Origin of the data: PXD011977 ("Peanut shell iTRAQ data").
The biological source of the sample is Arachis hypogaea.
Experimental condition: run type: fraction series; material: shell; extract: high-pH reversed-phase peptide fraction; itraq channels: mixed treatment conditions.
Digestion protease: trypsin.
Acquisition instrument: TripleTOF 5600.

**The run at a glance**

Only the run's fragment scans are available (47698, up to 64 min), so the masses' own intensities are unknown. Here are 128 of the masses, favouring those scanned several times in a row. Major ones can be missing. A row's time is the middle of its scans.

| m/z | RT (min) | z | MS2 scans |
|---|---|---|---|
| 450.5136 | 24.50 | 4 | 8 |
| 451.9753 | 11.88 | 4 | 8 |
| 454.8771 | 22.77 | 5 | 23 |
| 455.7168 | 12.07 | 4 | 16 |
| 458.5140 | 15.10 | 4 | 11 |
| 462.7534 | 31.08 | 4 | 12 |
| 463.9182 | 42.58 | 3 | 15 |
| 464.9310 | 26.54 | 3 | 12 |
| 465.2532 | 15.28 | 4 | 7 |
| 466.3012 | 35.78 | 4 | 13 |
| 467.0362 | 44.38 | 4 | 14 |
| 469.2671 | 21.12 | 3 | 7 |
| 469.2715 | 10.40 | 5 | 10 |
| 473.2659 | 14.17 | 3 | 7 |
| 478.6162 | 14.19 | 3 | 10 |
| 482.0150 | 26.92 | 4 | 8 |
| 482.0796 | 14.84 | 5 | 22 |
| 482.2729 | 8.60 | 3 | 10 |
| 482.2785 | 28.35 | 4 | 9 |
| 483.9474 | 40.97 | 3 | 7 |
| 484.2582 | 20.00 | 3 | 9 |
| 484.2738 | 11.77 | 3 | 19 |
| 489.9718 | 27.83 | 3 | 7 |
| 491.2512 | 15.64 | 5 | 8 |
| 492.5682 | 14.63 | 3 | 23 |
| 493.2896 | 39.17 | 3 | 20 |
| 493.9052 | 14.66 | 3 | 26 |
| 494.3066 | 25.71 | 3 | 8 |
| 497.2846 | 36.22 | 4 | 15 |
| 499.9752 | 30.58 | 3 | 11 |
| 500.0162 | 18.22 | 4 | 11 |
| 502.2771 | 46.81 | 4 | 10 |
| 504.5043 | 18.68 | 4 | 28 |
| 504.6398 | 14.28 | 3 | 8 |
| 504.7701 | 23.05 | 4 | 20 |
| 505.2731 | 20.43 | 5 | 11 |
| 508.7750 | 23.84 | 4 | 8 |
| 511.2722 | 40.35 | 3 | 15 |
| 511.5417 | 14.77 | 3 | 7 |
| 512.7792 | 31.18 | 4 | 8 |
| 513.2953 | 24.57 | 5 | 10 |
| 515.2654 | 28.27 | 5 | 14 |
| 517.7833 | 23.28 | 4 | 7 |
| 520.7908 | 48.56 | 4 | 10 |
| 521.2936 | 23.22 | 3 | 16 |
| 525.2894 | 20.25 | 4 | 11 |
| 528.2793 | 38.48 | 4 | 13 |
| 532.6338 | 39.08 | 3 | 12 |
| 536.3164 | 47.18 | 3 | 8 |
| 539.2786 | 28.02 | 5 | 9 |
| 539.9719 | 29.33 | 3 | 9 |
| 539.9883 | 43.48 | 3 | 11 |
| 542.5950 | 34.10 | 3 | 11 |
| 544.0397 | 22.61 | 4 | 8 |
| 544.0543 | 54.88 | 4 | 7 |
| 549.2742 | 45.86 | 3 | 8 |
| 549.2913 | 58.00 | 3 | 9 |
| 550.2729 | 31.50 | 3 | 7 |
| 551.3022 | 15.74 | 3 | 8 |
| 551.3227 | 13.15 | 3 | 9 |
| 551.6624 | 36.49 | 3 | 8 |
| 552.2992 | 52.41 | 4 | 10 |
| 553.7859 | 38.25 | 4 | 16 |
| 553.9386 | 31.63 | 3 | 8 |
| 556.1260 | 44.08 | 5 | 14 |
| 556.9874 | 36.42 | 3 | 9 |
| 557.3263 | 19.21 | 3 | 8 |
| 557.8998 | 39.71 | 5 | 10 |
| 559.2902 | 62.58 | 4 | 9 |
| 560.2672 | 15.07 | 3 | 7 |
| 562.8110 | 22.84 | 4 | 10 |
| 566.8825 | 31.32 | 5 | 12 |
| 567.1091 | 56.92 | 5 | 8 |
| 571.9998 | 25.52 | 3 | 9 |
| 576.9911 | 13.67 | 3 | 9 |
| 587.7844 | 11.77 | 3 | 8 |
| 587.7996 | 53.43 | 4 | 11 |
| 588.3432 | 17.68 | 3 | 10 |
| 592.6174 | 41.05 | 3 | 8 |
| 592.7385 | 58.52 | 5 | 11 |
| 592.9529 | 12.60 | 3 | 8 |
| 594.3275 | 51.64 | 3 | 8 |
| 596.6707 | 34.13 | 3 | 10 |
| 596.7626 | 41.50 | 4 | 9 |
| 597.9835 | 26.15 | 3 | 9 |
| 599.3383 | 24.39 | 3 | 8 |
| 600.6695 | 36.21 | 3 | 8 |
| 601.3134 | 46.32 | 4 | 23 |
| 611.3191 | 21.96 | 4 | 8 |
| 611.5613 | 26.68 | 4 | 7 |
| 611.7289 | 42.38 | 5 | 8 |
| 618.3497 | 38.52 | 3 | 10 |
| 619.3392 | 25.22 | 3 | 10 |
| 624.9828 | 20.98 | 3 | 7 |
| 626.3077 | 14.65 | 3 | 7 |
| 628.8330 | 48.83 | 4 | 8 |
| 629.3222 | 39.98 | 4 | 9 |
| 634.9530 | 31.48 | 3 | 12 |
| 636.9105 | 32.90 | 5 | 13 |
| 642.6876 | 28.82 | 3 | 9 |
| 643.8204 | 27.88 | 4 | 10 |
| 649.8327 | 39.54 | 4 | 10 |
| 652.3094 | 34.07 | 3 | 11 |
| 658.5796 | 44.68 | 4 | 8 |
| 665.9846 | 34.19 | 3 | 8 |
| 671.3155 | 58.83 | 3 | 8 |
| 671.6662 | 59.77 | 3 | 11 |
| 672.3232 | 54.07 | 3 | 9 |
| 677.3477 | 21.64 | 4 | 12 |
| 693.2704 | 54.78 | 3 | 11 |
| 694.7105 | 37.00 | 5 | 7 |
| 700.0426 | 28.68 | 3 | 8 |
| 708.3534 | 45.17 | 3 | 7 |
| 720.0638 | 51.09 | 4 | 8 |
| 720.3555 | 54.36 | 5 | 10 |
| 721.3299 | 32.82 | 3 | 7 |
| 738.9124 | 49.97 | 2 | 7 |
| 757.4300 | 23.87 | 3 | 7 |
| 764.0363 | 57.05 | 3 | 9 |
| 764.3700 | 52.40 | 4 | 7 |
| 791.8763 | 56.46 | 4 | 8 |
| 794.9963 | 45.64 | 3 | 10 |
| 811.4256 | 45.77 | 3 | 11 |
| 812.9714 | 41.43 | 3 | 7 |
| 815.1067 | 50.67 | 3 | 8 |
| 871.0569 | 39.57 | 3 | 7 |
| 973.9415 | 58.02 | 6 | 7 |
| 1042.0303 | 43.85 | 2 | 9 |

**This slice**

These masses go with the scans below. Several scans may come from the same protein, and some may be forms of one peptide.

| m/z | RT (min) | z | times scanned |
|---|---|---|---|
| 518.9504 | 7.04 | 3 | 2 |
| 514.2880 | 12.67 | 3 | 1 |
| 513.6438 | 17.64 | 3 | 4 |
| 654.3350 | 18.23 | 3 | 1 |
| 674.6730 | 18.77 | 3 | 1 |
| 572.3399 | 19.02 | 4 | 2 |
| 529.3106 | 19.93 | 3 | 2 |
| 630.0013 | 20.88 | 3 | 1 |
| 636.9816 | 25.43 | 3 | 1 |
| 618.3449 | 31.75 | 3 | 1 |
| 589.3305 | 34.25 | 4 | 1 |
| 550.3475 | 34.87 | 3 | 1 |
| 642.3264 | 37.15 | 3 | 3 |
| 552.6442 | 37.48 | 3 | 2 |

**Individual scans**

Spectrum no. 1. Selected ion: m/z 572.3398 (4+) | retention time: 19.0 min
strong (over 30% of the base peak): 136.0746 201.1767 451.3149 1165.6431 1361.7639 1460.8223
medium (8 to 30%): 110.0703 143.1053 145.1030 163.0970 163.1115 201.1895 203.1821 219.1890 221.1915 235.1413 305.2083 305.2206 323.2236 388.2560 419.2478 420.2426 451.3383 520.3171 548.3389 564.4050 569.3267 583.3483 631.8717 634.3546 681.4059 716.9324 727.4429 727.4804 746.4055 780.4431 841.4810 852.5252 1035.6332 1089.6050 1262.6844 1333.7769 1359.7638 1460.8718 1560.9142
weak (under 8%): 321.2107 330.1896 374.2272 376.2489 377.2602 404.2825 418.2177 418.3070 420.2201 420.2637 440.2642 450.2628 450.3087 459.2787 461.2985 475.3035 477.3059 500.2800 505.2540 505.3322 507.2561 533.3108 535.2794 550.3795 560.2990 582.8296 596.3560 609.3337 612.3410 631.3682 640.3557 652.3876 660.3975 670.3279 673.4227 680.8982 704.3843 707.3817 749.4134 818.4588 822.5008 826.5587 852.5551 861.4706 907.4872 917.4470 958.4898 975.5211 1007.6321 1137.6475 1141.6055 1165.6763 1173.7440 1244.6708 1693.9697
Interpretation: [+304.2054]-DK[+304.2054]PSEPVVVYLK[+304.2054], confident
Source protein: a variant or close relative of C2H2-type domain-containing protein (Ahy_A08g039428, A0A445BWA0)
Identified fragments: 451.3149 y1 | 564.4050 y2 | 727.4804 y3 | 826.5587 y4 | 420.2426 b1 | 852.5252 b2 | 475.3035 b3++ | 1165.6763 b5 | 583.3483 b5++ | 1262.6844 b6 | 631.8717 b6++ | 1361.7639 b7 | 681.4059 b7++ | 1460.8718 b8 | 780.4431 b9++ | 1007.6321 y6-NH3 | 660.3975 y9-H2O++ | 1244.6708 b6-H2O | 609.3337 internal-PSEPVV | 136.0746 imm Y

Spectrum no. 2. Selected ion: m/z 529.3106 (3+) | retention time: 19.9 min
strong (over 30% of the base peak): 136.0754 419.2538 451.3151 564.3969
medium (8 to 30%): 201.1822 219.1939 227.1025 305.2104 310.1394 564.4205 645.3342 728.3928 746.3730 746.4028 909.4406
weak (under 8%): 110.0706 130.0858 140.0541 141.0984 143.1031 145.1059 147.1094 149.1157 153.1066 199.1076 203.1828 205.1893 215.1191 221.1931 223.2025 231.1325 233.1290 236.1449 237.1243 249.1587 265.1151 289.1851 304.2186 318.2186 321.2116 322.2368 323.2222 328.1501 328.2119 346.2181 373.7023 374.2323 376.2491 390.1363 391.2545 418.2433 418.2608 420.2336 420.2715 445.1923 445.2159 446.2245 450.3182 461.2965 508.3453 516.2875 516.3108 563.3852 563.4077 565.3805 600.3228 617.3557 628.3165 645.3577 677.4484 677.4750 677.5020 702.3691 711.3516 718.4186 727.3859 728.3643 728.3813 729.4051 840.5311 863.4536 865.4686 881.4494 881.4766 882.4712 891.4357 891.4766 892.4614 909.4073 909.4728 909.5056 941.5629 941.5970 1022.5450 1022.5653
Interpretation: [+304.2054]-NPETYILK[+304.2054], confident
Source protein: Lysine--tRNA ligase (Ahy_A01g001534, A0A445ENV4)
Identified fragments: 451.3151 y1 | 564.3969 y2 | 677.4750 y3 | 840.5311 y4 | 941.5970 y5 | 419.2538 b1 | 516.3108 b2 | 645.3577 b3 | 746.4028 b4 | 909.4728 b5 | 1022.5450 b6 | 628.3165 b3-NH3 | 728.3928 b4-H2O | 891.4357 b5-H2O | 892.4614 b5-NH3 | 391.2545 a1 | 617.3557 a3 | 881.4766 a5 | 199.1076 internal-PE-CO | 227.1025 internal-PE | 237.1243 internal-TY-CO | 265.1151 internal-TY | 310.1394 internal-PET-H2O | 328.1501 internal-PET | 136.0754 imm Y | 305.2104 whole tag | 729.4051 b4-H2O iso1 | 882.4712 a5 iso1

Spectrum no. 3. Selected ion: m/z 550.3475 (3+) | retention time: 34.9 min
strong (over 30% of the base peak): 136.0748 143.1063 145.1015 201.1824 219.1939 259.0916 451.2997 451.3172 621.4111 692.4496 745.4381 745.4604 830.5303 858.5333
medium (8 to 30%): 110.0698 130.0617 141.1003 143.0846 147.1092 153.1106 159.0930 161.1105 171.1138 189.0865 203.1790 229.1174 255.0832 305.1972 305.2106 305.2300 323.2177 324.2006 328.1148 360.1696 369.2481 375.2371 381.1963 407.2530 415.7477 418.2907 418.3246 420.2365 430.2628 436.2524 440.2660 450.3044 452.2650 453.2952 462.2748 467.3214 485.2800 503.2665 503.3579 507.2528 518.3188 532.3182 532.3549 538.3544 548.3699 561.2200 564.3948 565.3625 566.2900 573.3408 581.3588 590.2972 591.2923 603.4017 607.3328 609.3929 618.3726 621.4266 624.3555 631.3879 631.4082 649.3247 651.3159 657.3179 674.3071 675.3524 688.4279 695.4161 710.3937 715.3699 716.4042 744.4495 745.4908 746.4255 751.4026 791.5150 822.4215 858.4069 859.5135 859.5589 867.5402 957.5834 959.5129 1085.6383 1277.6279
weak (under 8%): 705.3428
Interpretation: [+304.2054]-INVGGLVAGIK[+304.2054], confident
Source protein: Secoisolariciresinol dehydrogenase (Ahy_A06g026970, A0A445CMA2)
Identified fragments: 451.3172 y1 | 564.3948 y2 | 621.4266 y3 | 692.4496 y4 | 791.5150 y5 | 418.2907 b1 | 532.3549 b2 | 631.4082 b3 | 688.4279 b4 | 745.4604 b5 | 858.5333 b6 | 957.5834 b7 | 1085.6383 b9 | 603.4017 a3 | 830.5303 a6 | 305.2106 whole tag

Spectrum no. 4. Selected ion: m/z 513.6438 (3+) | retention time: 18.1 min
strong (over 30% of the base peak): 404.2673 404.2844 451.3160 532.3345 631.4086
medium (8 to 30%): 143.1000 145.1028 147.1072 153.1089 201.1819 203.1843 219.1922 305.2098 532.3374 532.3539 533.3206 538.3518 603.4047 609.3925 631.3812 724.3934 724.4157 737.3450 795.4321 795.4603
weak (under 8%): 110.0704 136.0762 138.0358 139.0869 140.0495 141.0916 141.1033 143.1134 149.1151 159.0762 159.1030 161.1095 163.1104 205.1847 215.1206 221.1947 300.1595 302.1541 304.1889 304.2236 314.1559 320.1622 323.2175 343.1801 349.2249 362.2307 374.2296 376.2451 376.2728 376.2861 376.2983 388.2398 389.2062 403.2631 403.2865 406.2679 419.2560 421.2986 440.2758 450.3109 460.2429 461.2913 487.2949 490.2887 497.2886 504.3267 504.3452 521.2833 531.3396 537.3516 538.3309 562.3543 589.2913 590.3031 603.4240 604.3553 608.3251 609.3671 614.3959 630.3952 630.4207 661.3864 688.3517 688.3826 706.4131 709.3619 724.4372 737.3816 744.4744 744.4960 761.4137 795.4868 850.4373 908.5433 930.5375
Interpretation: [+304.2054]-VQVIADASK[+304.2054], confident
Source protein: Lysine--tRNA ligase (Ahy_A01g001534, A0A445ENV4)
Identified fragments: 451.3160 y1 | 538.3518 y2 | 609.3925 y3 | 724.4157 y4 | 795.4603 y5 | 908.5433 y6 | 404.2844 b1 | 532.3374 b2 | 631.4086 b3 | 744.4960 b4 | 930.5375 b6 | 706.4131 y4-H2O | 614.3959 b3-NH3 | 376.2861 a1 | 504.3452 a2 | 603.4047 a3 | 300.1595 internal-IAD | 305.2098 whole tag

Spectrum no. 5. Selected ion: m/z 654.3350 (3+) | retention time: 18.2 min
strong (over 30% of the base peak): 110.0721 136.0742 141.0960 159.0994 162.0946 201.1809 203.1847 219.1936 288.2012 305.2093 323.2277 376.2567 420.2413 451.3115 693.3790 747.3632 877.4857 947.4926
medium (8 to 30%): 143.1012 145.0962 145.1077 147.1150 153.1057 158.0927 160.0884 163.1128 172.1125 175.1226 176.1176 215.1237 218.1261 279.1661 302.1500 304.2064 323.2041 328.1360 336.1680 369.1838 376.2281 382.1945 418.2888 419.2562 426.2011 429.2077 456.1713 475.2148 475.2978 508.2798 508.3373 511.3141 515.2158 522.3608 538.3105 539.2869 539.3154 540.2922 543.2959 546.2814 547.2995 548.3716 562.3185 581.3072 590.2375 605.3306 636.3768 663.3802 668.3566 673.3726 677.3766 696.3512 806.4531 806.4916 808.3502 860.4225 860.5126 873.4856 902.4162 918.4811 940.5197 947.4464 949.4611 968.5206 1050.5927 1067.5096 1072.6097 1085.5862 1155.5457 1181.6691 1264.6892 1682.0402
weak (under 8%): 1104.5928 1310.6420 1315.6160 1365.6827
Interpretation: [+304.2054]-AYPGLAHSISNEELR, confident
Source protein: Phospholipase/carboxylesterase/thioesterase domain-containing protein (Ahy_B04g069533, A0A444ZCW9)
Identified fragments: 175.1226 y1 | 288.2012 y2 | 546.2814 y4 | 747.3632 y6 | 860.4225 y7 | 947.4926 y8 | 1155.5457 y10 | 376.2567 b1 | 539.3154 b2 | 636.3768 b3 | 693.3790 b4 | 806.4531 b5 | 877.4857 b6 | 158.0927 y1-NH3 | 1067.5096 y9-NH3 | 511.3141 a2 | 110.0721 imm H | 136.0742 imm Y | 305.2093 whole tag

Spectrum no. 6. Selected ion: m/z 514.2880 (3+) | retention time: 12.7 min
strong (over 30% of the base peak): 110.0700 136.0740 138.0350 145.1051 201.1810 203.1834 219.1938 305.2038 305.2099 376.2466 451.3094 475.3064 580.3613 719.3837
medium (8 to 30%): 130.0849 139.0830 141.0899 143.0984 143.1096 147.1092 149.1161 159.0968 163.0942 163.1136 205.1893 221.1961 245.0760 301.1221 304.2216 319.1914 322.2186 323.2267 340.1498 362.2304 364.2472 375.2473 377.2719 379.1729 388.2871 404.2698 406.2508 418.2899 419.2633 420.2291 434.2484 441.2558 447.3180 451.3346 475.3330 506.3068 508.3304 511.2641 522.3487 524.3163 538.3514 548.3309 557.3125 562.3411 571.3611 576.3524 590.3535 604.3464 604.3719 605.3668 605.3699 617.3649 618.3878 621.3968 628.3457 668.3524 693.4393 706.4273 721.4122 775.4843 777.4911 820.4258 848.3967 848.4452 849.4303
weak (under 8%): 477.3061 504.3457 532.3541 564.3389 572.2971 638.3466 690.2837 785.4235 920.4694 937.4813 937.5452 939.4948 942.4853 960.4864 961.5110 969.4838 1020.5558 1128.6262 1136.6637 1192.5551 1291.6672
Interpretation: [+304.2054]-AVEDELEK[+304.2054], confident
Source protein: Band 7 domain-containing protein (Ahy_A04g017727, A0A445DBZ0)
Identified fragments: 451.3094 y1 | 580.3613 y2 | 693.4393 y3 | 937.5452 y5 | 376.2466 b1 | 475.3064 b2 | 604.3719 b3 | 719.3837 b4 | 848.4452 b5 | 961.5110 b6 | 562.3411 y2-H2O | 920.4694 y5-NH3 | 447.3180 a2 | 576.3524 a3 | 820.4258 a5 | 305.2099 whole tag

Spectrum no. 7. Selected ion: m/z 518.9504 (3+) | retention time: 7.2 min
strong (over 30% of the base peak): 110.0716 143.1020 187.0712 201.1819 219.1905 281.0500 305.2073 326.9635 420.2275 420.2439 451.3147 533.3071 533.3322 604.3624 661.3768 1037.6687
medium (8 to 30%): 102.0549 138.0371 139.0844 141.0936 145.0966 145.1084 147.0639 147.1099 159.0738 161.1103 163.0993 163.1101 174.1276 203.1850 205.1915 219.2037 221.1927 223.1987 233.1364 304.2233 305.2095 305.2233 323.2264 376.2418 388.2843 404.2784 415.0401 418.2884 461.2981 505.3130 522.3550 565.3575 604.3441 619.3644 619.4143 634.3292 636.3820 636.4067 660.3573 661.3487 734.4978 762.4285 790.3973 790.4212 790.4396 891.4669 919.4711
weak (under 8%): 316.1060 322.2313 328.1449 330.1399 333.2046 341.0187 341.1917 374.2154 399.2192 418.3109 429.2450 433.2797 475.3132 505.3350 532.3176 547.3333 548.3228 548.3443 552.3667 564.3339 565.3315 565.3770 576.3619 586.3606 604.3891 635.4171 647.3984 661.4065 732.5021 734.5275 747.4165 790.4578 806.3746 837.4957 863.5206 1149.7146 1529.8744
Interpretation: [+304.2054]-DLAGEEANK[+304.2054], confident
Source protein: Lysine--tRNA ligase (Ahy_A01g001534, A0A445ENV4)
Identified fragments: 451.3147 y1 | 565.3575 y2 | 636.4067 y3 | 420.2439 b1 | 533.3322 b2 | 604.3624 b3 | 661.3768 b4 | 790.4212 b5 | 919.4711 b6 | 548.3443 y2-NH3 | 619.3644 y3-NH3 | 747.4165 y4-H2O | 374.2154 y4-H2O++ | 586.3606 b3-H2O | 505.3350 a2 | 576.3619 a3 | 762.4285 a5 | 891.4669 a6 | 102.0549 imm E | 305.2095 whole tag

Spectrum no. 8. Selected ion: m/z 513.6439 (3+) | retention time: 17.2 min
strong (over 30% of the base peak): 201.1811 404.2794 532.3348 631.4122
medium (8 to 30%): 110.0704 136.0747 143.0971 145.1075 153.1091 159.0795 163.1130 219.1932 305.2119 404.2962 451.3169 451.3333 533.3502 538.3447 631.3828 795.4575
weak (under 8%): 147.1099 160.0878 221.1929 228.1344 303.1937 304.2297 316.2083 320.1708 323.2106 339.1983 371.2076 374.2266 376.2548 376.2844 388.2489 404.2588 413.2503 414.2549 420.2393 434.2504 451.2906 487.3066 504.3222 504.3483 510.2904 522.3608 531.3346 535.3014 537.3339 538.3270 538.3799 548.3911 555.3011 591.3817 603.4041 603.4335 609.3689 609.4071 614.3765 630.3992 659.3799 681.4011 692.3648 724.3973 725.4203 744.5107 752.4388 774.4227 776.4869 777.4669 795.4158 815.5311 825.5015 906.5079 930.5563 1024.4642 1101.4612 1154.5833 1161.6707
Same precursor as scan 4. Recurring here: scan 4's b1, b2, b3, b4, b6, y1, y2 and y5.
Interpretation: [+304.2054]-VQVIADASK[+304.2054], confident
Source protein: Lysine--tRNA ligase (Ahy_A01g001534, A0A445ENV4)
Identified fragments: 451.3169 y1 | 538.3447 y2 | 609.3689 y3 | 724.3973 y4 | 795.4575 y5 | 504.3222 y7++ | 404.2794 b1 | 532.3348 b2 | 631.4122 b3 | 744.5107 b4 | 815.5311 b5 | 930.5563 b6 | 591.3817 y3-H2O | 777.4669 y5-H2O | 614.3765 b3-NH3 | 376.2844 a1 | 504.3483 a2 | 603.4041 a3 | 159.0795 internal-AS | 228.1344 internal-QV | 305.2119 whole tag

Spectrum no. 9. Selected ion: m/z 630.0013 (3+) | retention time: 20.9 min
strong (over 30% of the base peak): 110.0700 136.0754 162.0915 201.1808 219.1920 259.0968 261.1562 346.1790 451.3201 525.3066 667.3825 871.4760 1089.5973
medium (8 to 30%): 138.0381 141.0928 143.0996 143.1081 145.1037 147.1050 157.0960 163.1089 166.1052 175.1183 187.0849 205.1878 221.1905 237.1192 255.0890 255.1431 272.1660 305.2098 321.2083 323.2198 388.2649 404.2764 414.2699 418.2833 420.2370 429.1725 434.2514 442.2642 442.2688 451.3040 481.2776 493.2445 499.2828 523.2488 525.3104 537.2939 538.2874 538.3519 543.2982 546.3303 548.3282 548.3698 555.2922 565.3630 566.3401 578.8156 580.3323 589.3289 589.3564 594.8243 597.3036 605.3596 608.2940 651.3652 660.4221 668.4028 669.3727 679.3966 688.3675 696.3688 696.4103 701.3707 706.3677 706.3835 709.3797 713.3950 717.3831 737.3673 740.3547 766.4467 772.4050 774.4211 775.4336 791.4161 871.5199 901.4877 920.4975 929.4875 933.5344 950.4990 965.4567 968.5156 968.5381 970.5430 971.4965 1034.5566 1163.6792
Interpretation: [+304.2054]-HTYITPPGQGFLPR, confident
Source protein: N(6)-L-threonylcarbamoyladenine synthase (Ahy_A03g014794, A0A445DYX2)
Identified fragments: 175.1183 y1 | 272.1660 y2 | 589.3564 y5 | 717.3831 y6 | 774.4211 y7 | 871.4760 y8 | 968.5381 y9 | 442.2688 b1 | 543.2982 b2 | 706.3835 b3 | 920.4975 b5 | 255.1431 y2-NH3 | 525.3104 b2-H2O | 688.3675 b3-H2O | 414.2699 a1 | 110.0700 imm H | 136.0754 imm Y | 305.2098 whole tag

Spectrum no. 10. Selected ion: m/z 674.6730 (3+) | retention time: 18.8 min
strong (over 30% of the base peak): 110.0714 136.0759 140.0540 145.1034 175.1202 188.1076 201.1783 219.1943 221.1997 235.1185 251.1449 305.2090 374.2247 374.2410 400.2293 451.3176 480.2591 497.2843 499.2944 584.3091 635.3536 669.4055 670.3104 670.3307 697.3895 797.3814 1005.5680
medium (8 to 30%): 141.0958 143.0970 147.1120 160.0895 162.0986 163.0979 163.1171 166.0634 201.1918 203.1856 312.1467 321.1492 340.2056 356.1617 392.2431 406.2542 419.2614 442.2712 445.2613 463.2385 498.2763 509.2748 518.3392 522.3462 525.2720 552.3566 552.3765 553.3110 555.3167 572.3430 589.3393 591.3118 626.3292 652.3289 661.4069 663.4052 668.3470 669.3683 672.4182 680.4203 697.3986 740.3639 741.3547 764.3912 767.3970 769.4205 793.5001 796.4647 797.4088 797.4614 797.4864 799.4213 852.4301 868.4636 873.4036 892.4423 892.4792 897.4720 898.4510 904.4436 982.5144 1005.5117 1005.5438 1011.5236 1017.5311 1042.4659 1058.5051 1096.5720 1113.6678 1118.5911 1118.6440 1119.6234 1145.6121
Interpretation: [+304.2054]-SYDPHLIQEPTVYR, confident
Source protein: Cyanate hydratase (CYN, A0A445C853)
Identified fragments: 175.1202 y1 | 635.3536 y5 | 764.3912 y6 | 892.4423 y7 | 1005.5438 y8 | 1118.6440 y9 | 392.2431 b1 | 555.3167 b2 | 670.3307 b3 | 767.3970 b4 | 904.4436 b5 | 1017.5311 b6 | 509.2748 b6++ | 321.1492 y2-NH3 | 668.3470 y11-NH3++ | 652.3289 b3-H2O | 1011.5236 parent++ | 110.0714 imm H | 136.0759 imm Y | 305.2090 whole tag

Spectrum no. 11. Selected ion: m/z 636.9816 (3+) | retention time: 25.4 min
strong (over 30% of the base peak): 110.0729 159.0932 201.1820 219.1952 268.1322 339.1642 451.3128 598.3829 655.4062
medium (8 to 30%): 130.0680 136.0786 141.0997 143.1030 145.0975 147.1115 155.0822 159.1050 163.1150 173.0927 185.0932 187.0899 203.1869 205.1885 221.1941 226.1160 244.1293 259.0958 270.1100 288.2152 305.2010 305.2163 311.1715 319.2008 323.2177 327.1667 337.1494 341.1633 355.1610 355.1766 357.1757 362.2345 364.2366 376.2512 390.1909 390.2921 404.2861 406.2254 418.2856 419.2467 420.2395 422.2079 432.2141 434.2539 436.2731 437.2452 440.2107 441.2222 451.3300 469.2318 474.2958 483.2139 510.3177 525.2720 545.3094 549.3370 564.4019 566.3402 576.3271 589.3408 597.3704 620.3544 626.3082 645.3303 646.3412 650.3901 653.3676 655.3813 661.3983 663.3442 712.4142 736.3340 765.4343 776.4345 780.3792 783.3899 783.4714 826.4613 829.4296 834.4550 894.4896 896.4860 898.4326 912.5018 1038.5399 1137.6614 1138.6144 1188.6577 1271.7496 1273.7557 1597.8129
Interpretation: [+42.0106]-AATATWQPQEQGFK[+304.2054], confident
Source protein: Importin N-terminal domain-containing protein (Ahy_B09g099703, A0A444XUK2)
Identified fragments: 451.3128 y1 | 598.3829 y2 | 655.4062 y3 | 783.4714 y4 | 912.5018 y5 | 1137.6614 y7 | 898.4326 y13++ | 185.0932 b2 | 357.1757 b4 | 894.4896 y5-H2O | 268.1322 b3-H2O | 339.1642 b4-H2O | 440.2107 b5-H2O | 626.3082 b6-H2O | 226.1160 internal-ATA-H2O | 244.1293 internal-ATA | 337.1494 internal-PQE-H2O | 355.1610 internal-PQE | 483.2139 internal-QPQE | 159.0932 imm W | 305.2163 whole tag

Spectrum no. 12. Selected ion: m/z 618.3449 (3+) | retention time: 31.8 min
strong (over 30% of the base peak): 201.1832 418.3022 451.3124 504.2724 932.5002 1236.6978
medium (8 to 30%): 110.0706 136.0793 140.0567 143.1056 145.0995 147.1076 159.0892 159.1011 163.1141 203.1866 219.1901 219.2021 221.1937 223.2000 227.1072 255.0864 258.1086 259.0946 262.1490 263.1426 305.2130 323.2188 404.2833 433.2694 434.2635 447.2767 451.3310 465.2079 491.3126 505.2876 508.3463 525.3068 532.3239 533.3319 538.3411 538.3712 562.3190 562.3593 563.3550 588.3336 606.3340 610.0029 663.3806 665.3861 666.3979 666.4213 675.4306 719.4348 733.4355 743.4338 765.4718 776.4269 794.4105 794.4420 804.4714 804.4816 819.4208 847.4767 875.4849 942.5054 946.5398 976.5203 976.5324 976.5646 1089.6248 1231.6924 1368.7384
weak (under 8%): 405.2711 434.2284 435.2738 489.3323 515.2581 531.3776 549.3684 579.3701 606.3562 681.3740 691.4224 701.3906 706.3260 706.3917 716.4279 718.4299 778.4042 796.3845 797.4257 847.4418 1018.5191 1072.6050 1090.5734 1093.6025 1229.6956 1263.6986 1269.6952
Interpretation: [+304.2054]-VSALEAAIN[+0.9840]GGNK[+304.2054], leaning / [+304.2054]-VSALEAAINGGN[+0.9840]K[+304.2054], doubtful
The peaks do not settle the modification site.
Source protein: BAG family molecular chaperone regulator 4 (Ahy_A02g006628, A0A445EAF9)
Identified fragments for the leading candidate: 451.3124 y1 | 794.4420 y5 | 525.3068 y8++ | 404.2833 b1 | 491.3126 b2 | 562.3593 b3 | 675.4306 b4 | 804.4816 b5 | 875.4849 b6 | 946.5398 b7 | 1231.6924 b10 | 305.2130 whole tag

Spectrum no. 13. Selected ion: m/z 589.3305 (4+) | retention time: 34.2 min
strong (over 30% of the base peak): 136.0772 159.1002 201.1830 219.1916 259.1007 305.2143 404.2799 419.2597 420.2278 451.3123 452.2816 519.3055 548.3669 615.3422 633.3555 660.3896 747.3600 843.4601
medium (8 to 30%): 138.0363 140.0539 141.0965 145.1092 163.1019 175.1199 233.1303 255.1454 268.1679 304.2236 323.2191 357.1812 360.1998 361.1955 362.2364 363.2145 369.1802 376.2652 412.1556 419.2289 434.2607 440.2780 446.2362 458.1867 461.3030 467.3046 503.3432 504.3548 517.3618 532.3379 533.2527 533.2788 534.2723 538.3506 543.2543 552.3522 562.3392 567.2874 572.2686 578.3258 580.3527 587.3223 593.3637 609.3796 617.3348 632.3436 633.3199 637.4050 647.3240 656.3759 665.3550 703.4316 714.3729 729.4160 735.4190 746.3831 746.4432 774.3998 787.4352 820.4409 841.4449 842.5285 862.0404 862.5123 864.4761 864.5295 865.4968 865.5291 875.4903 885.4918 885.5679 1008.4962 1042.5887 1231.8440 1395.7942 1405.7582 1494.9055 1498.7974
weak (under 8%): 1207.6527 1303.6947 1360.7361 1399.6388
Interpretation: [+304.2054]-DVNLLPRPLTAIDVSSSPR, confident
Source protein: Uncharacterized protein (Ahy_B01g055968, A0A445AXL1)
Identified fragments: 175.1199 y1 | 446.2362 y4 | 533.2788 y5 | 632.3436 y6 | 747.3600 y7 | 420.2278 b1 | 519.3055 b2 | 633.3555 b3 | 746.4432 b4 | 1494.9055 b11 | 862.0404 b13++ | 255.1454 y2-NH3 | 843.4601 y8-NH3 | 615.3422 b3-H2O | 729.4160 b4-NH3 | 842.5285 b5-NH3 | 703.4316 b10-H2O++ | 305.2143 whole tag

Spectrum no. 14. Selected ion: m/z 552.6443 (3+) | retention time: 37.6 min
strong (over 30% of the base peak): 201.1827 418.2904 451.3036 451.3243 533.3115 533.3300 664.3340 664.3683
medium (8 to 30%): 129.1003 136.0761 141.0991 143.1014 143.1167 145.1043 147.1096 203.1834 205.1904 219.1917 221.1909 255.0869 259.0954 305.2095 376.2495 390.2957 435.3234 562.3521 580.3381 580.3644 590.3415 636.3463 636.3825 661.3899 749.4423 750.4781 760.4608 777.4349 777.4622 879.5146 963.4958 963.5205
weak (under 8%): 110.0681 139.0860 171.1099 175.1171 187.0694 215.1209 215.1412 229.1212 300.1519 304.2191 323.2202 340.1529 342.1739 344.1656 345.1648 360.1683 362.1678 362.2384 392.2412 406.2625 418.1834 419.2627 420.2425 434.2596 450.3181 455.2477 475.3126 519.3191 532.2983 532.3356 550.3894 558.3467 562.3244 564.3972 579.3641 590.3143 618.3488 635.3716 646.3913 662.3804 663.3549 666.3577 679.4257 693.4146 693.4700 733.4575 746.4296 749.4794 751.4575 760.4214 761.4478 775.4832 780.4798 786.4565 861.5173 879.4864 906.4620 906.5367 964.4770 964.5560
Interpretation: [+304.2054]-IDMIEGLEK[+304.2054], confident
Source protein: Lysine--tRNA ligase (Ahy_A01g001534, A0A445ENV4)
Identified fragments: 451.3243 y1 | 580.3644 y2 | 693.4700 y3 | 750.4781 y4 | 879.5146 y5 | 562.3244 y7++ | 418.2904 b1 | 533.3300 b2 | 664.3683 b3 | 777.4349 b4 | 963.5205 b6 | 562.3521 y2-H2O | 733.4575 y4-NH3 | 861.5173 y5-H2O | 390.2957 a1 | 636.3825 a3 | 300.1519 internal-IEG | 305.2095 whole tag
Looks chimeric with: [+304.2054]-AVDAVITDLK[+304.2054] (3+), giving 590.3415 b3 | 661.3899 b4 | 679.4257 y3 | 760.4608 b5 | 780.4798 y4

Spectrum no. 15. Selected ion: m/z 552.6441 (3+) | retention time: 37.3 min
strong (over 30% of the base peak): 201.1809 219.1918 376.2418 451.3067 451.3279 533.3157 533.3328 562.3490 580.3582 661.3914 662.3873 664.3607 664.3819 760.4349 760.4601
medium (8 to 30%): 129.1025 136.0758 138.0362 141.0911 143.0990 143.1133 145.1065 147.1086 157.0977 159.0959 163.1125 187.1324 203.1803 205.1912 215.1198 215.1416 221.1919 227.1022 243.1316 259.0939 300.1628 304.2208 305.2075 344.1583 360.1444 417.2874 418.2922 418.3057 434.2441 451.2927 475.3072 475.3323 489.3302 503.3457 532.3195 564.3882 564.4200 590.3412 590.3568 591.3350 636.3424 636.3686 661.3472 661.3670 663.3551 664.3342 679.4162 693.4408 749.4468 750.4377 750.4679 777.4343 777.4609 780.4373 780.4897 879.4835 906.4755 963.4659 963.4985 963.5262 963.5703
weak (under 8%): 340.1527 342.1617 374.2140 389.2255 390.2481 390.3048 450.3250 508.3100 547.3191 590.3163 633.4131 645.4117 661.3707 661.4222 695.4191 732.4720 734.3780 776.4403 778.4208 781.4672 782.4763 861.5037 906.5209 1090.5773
Same precursor as scan 14 and at about the same time. The peaks in common include that scan's b1, b3, b6, y1, y2 and y4.
Interpretation: [+304.2054]-IDMIEGLEK[+304.2054], confident
Source protein: Lysine--tRNA ligase (Ahy_A01g001534, A0A445ENV4)
Identified fragments: 451.3279 y1 | 580.3582 y2 | 693.4408 y3 | 750.4679 y4 | 879.4835 y5 | 418.2922 b1 | 533.3157 b2 | 664.3607 b3 | 777.4609 b4 | 906.4755 b5 | 963.4985 b6 | 562.3490 y2-H2O | 732.4720 y4-H2O | 861.5037 y5-H2O | 390.3048 a1 | 636.3686 a3 | 749.4468 a4 | 305.2075 whole tag

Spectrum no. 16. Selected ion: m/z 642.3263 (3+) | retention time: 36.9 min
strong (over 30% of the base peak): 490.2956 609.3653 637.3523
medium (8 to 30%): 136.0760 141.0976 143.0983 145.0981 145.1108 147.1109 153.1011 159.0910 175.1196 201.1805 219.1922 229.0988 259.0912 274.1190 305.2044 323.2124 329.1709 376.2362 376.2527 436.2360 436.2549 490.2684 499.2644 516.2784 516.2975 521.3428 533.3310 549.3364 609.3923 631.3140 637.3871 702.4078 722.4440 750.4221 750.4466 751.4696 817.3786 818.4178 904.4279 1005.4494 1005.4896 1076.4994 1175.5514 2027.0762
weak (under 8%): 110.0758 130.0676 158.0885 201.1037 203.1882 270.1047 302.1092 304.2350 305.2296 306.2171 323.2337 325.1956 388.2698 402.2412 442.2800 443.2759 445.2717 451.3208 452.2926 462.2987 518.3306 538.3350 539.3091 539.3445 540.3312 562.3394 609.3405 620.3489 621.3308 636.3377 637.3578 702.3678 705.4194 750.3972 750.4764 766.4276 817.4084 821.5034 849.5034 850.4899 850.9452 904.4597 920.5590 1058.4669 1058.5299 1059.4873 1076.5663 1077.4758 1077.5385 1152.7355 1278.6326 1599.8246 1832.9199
Interpretation: [+304.2054]-ANFLVATSWDNQVR, confident
Source protein: Uncharacterized protein (Ahy_B10g101289, A0A444WZC4)
Identified fragments: 175.1196 y1 | 402.2412 y3 | 516.2975 y4 | 631.3140 y5 | 817.4084 y6 | 904.4279 y7 | 1005.4896 y8 | 1076.4994 y9 | 1175.5514 y10 | 376.2527 b1 | 490.2956 b2 | 637.3578 b3 | 750.4466 b4 | 849.5034 b5 | 920.5590 b6 | 158.0885 y1-NH3 | 499.2644 y4-NH3 | 1058.5299 y9-H2O | 1059.4873 y9-NH3 | 620.3489 b3-NH3 | 462.2987 a2 | 609.3653 a3 | 722.4440 a4 | 636.3377 parent-H2O+++ | 159.0910 imm W

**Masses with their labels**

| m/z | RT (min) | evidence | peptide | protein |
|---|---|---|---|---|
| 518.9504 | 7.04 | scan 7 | [+304.2054]-DLAGEEANK[+304.2054] | Lysine--tRNA ligase (A0A445ENV4) |
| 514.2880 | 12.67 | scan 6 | [+304.2054]-AVEDELEK[+304.2054] | Band 7 domain-containing protein (A0A445DBZ0) |
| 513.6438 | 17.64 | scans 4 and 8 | [+304.2054]-VQVIADASK[+304.2054] | Lysine--tRNA ligase (A0A445ENV4) |
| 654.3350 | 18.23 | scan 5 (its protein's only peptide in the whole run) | [+304.2054]-AYPGLAHSISNEELR | Phospholipase/carboxylesterase/thioesterase domain-containing protein (A0A444ZCW9) (rests on one peptide) |
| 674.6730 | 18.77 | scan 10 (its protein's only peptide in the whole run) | [+304.2054]-SYDPHLIQEPTVYR | CYN (rests on one peptide) |
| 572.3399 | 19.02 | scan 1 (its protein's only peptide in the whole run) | [+304.2054]-DK[+304.2054]PSEPVVVYLK[+304.2054] | a variant or close relative of C2H2-type domain-containing protein (A0A445BWA0) (rests on one peptide) |
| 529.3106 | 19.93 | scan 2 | [+304.2054]-NPETYILK[+304.2054] | Lysine--tRNA ligase (A0A445ENV4) |
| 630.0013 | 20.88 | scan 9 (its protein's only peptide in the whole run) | [+304.2054]-HTYITPPGQGFLPR | N(6)-L-threonylcarbamoyladenine synthase (A0A445DYX2) (rests on one peptide) |
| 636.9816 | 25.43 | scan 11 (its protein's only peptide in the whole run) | [+42.0106]-AATATWQPQEQGFK[+304.2054] | Importin N-terminal domain-containing protein (A0A444XUK2) (rests on one peptide) |
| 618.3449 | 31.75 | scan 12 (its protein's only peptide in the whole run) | [+304.2054]-VSALEAAIN[+0.9840]GGNK[+304.2054] (site uncertain) | BAG family molecular chaperone regulator 4 (A0A445EAF9) (rests on one peptide) |
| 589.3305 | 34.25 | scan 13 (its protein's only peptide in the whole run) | [+304.2054]-DVNLLPRPLTAIDVSSSPR | Uncharacterized protein (A0A445AXL1) (rests on one peptide) |
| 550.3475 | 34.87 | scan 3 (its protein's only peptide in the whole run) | [+304.2054]-INVGGLVAGIK[+304.2054] | Secoisolariciresinol dehydrogenase (A0A445CMA2) (rests on one peptide) |
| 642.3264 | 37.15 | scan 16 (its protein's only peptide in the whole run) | [+304.2054]-ANFLVATSWDNQVR | Uncharacterized protein (A0A444WZC4) (rests on one peptide) |
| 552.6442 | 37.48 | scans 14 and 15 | [+304.2054]-IDMIEGLEK[+304.2054] | Lysine--tRNA ligase (A0A445ENV4) |

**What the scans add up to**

- Scans 2, 4, 7, 8, 14 and 15: 4 peptides of Lysine--tRNA ligase (Ahy_A01g001534, A0A445ENV4). These scans cover residues 184-192, 270-277, 451-459 and 468-476 of its 632 residues.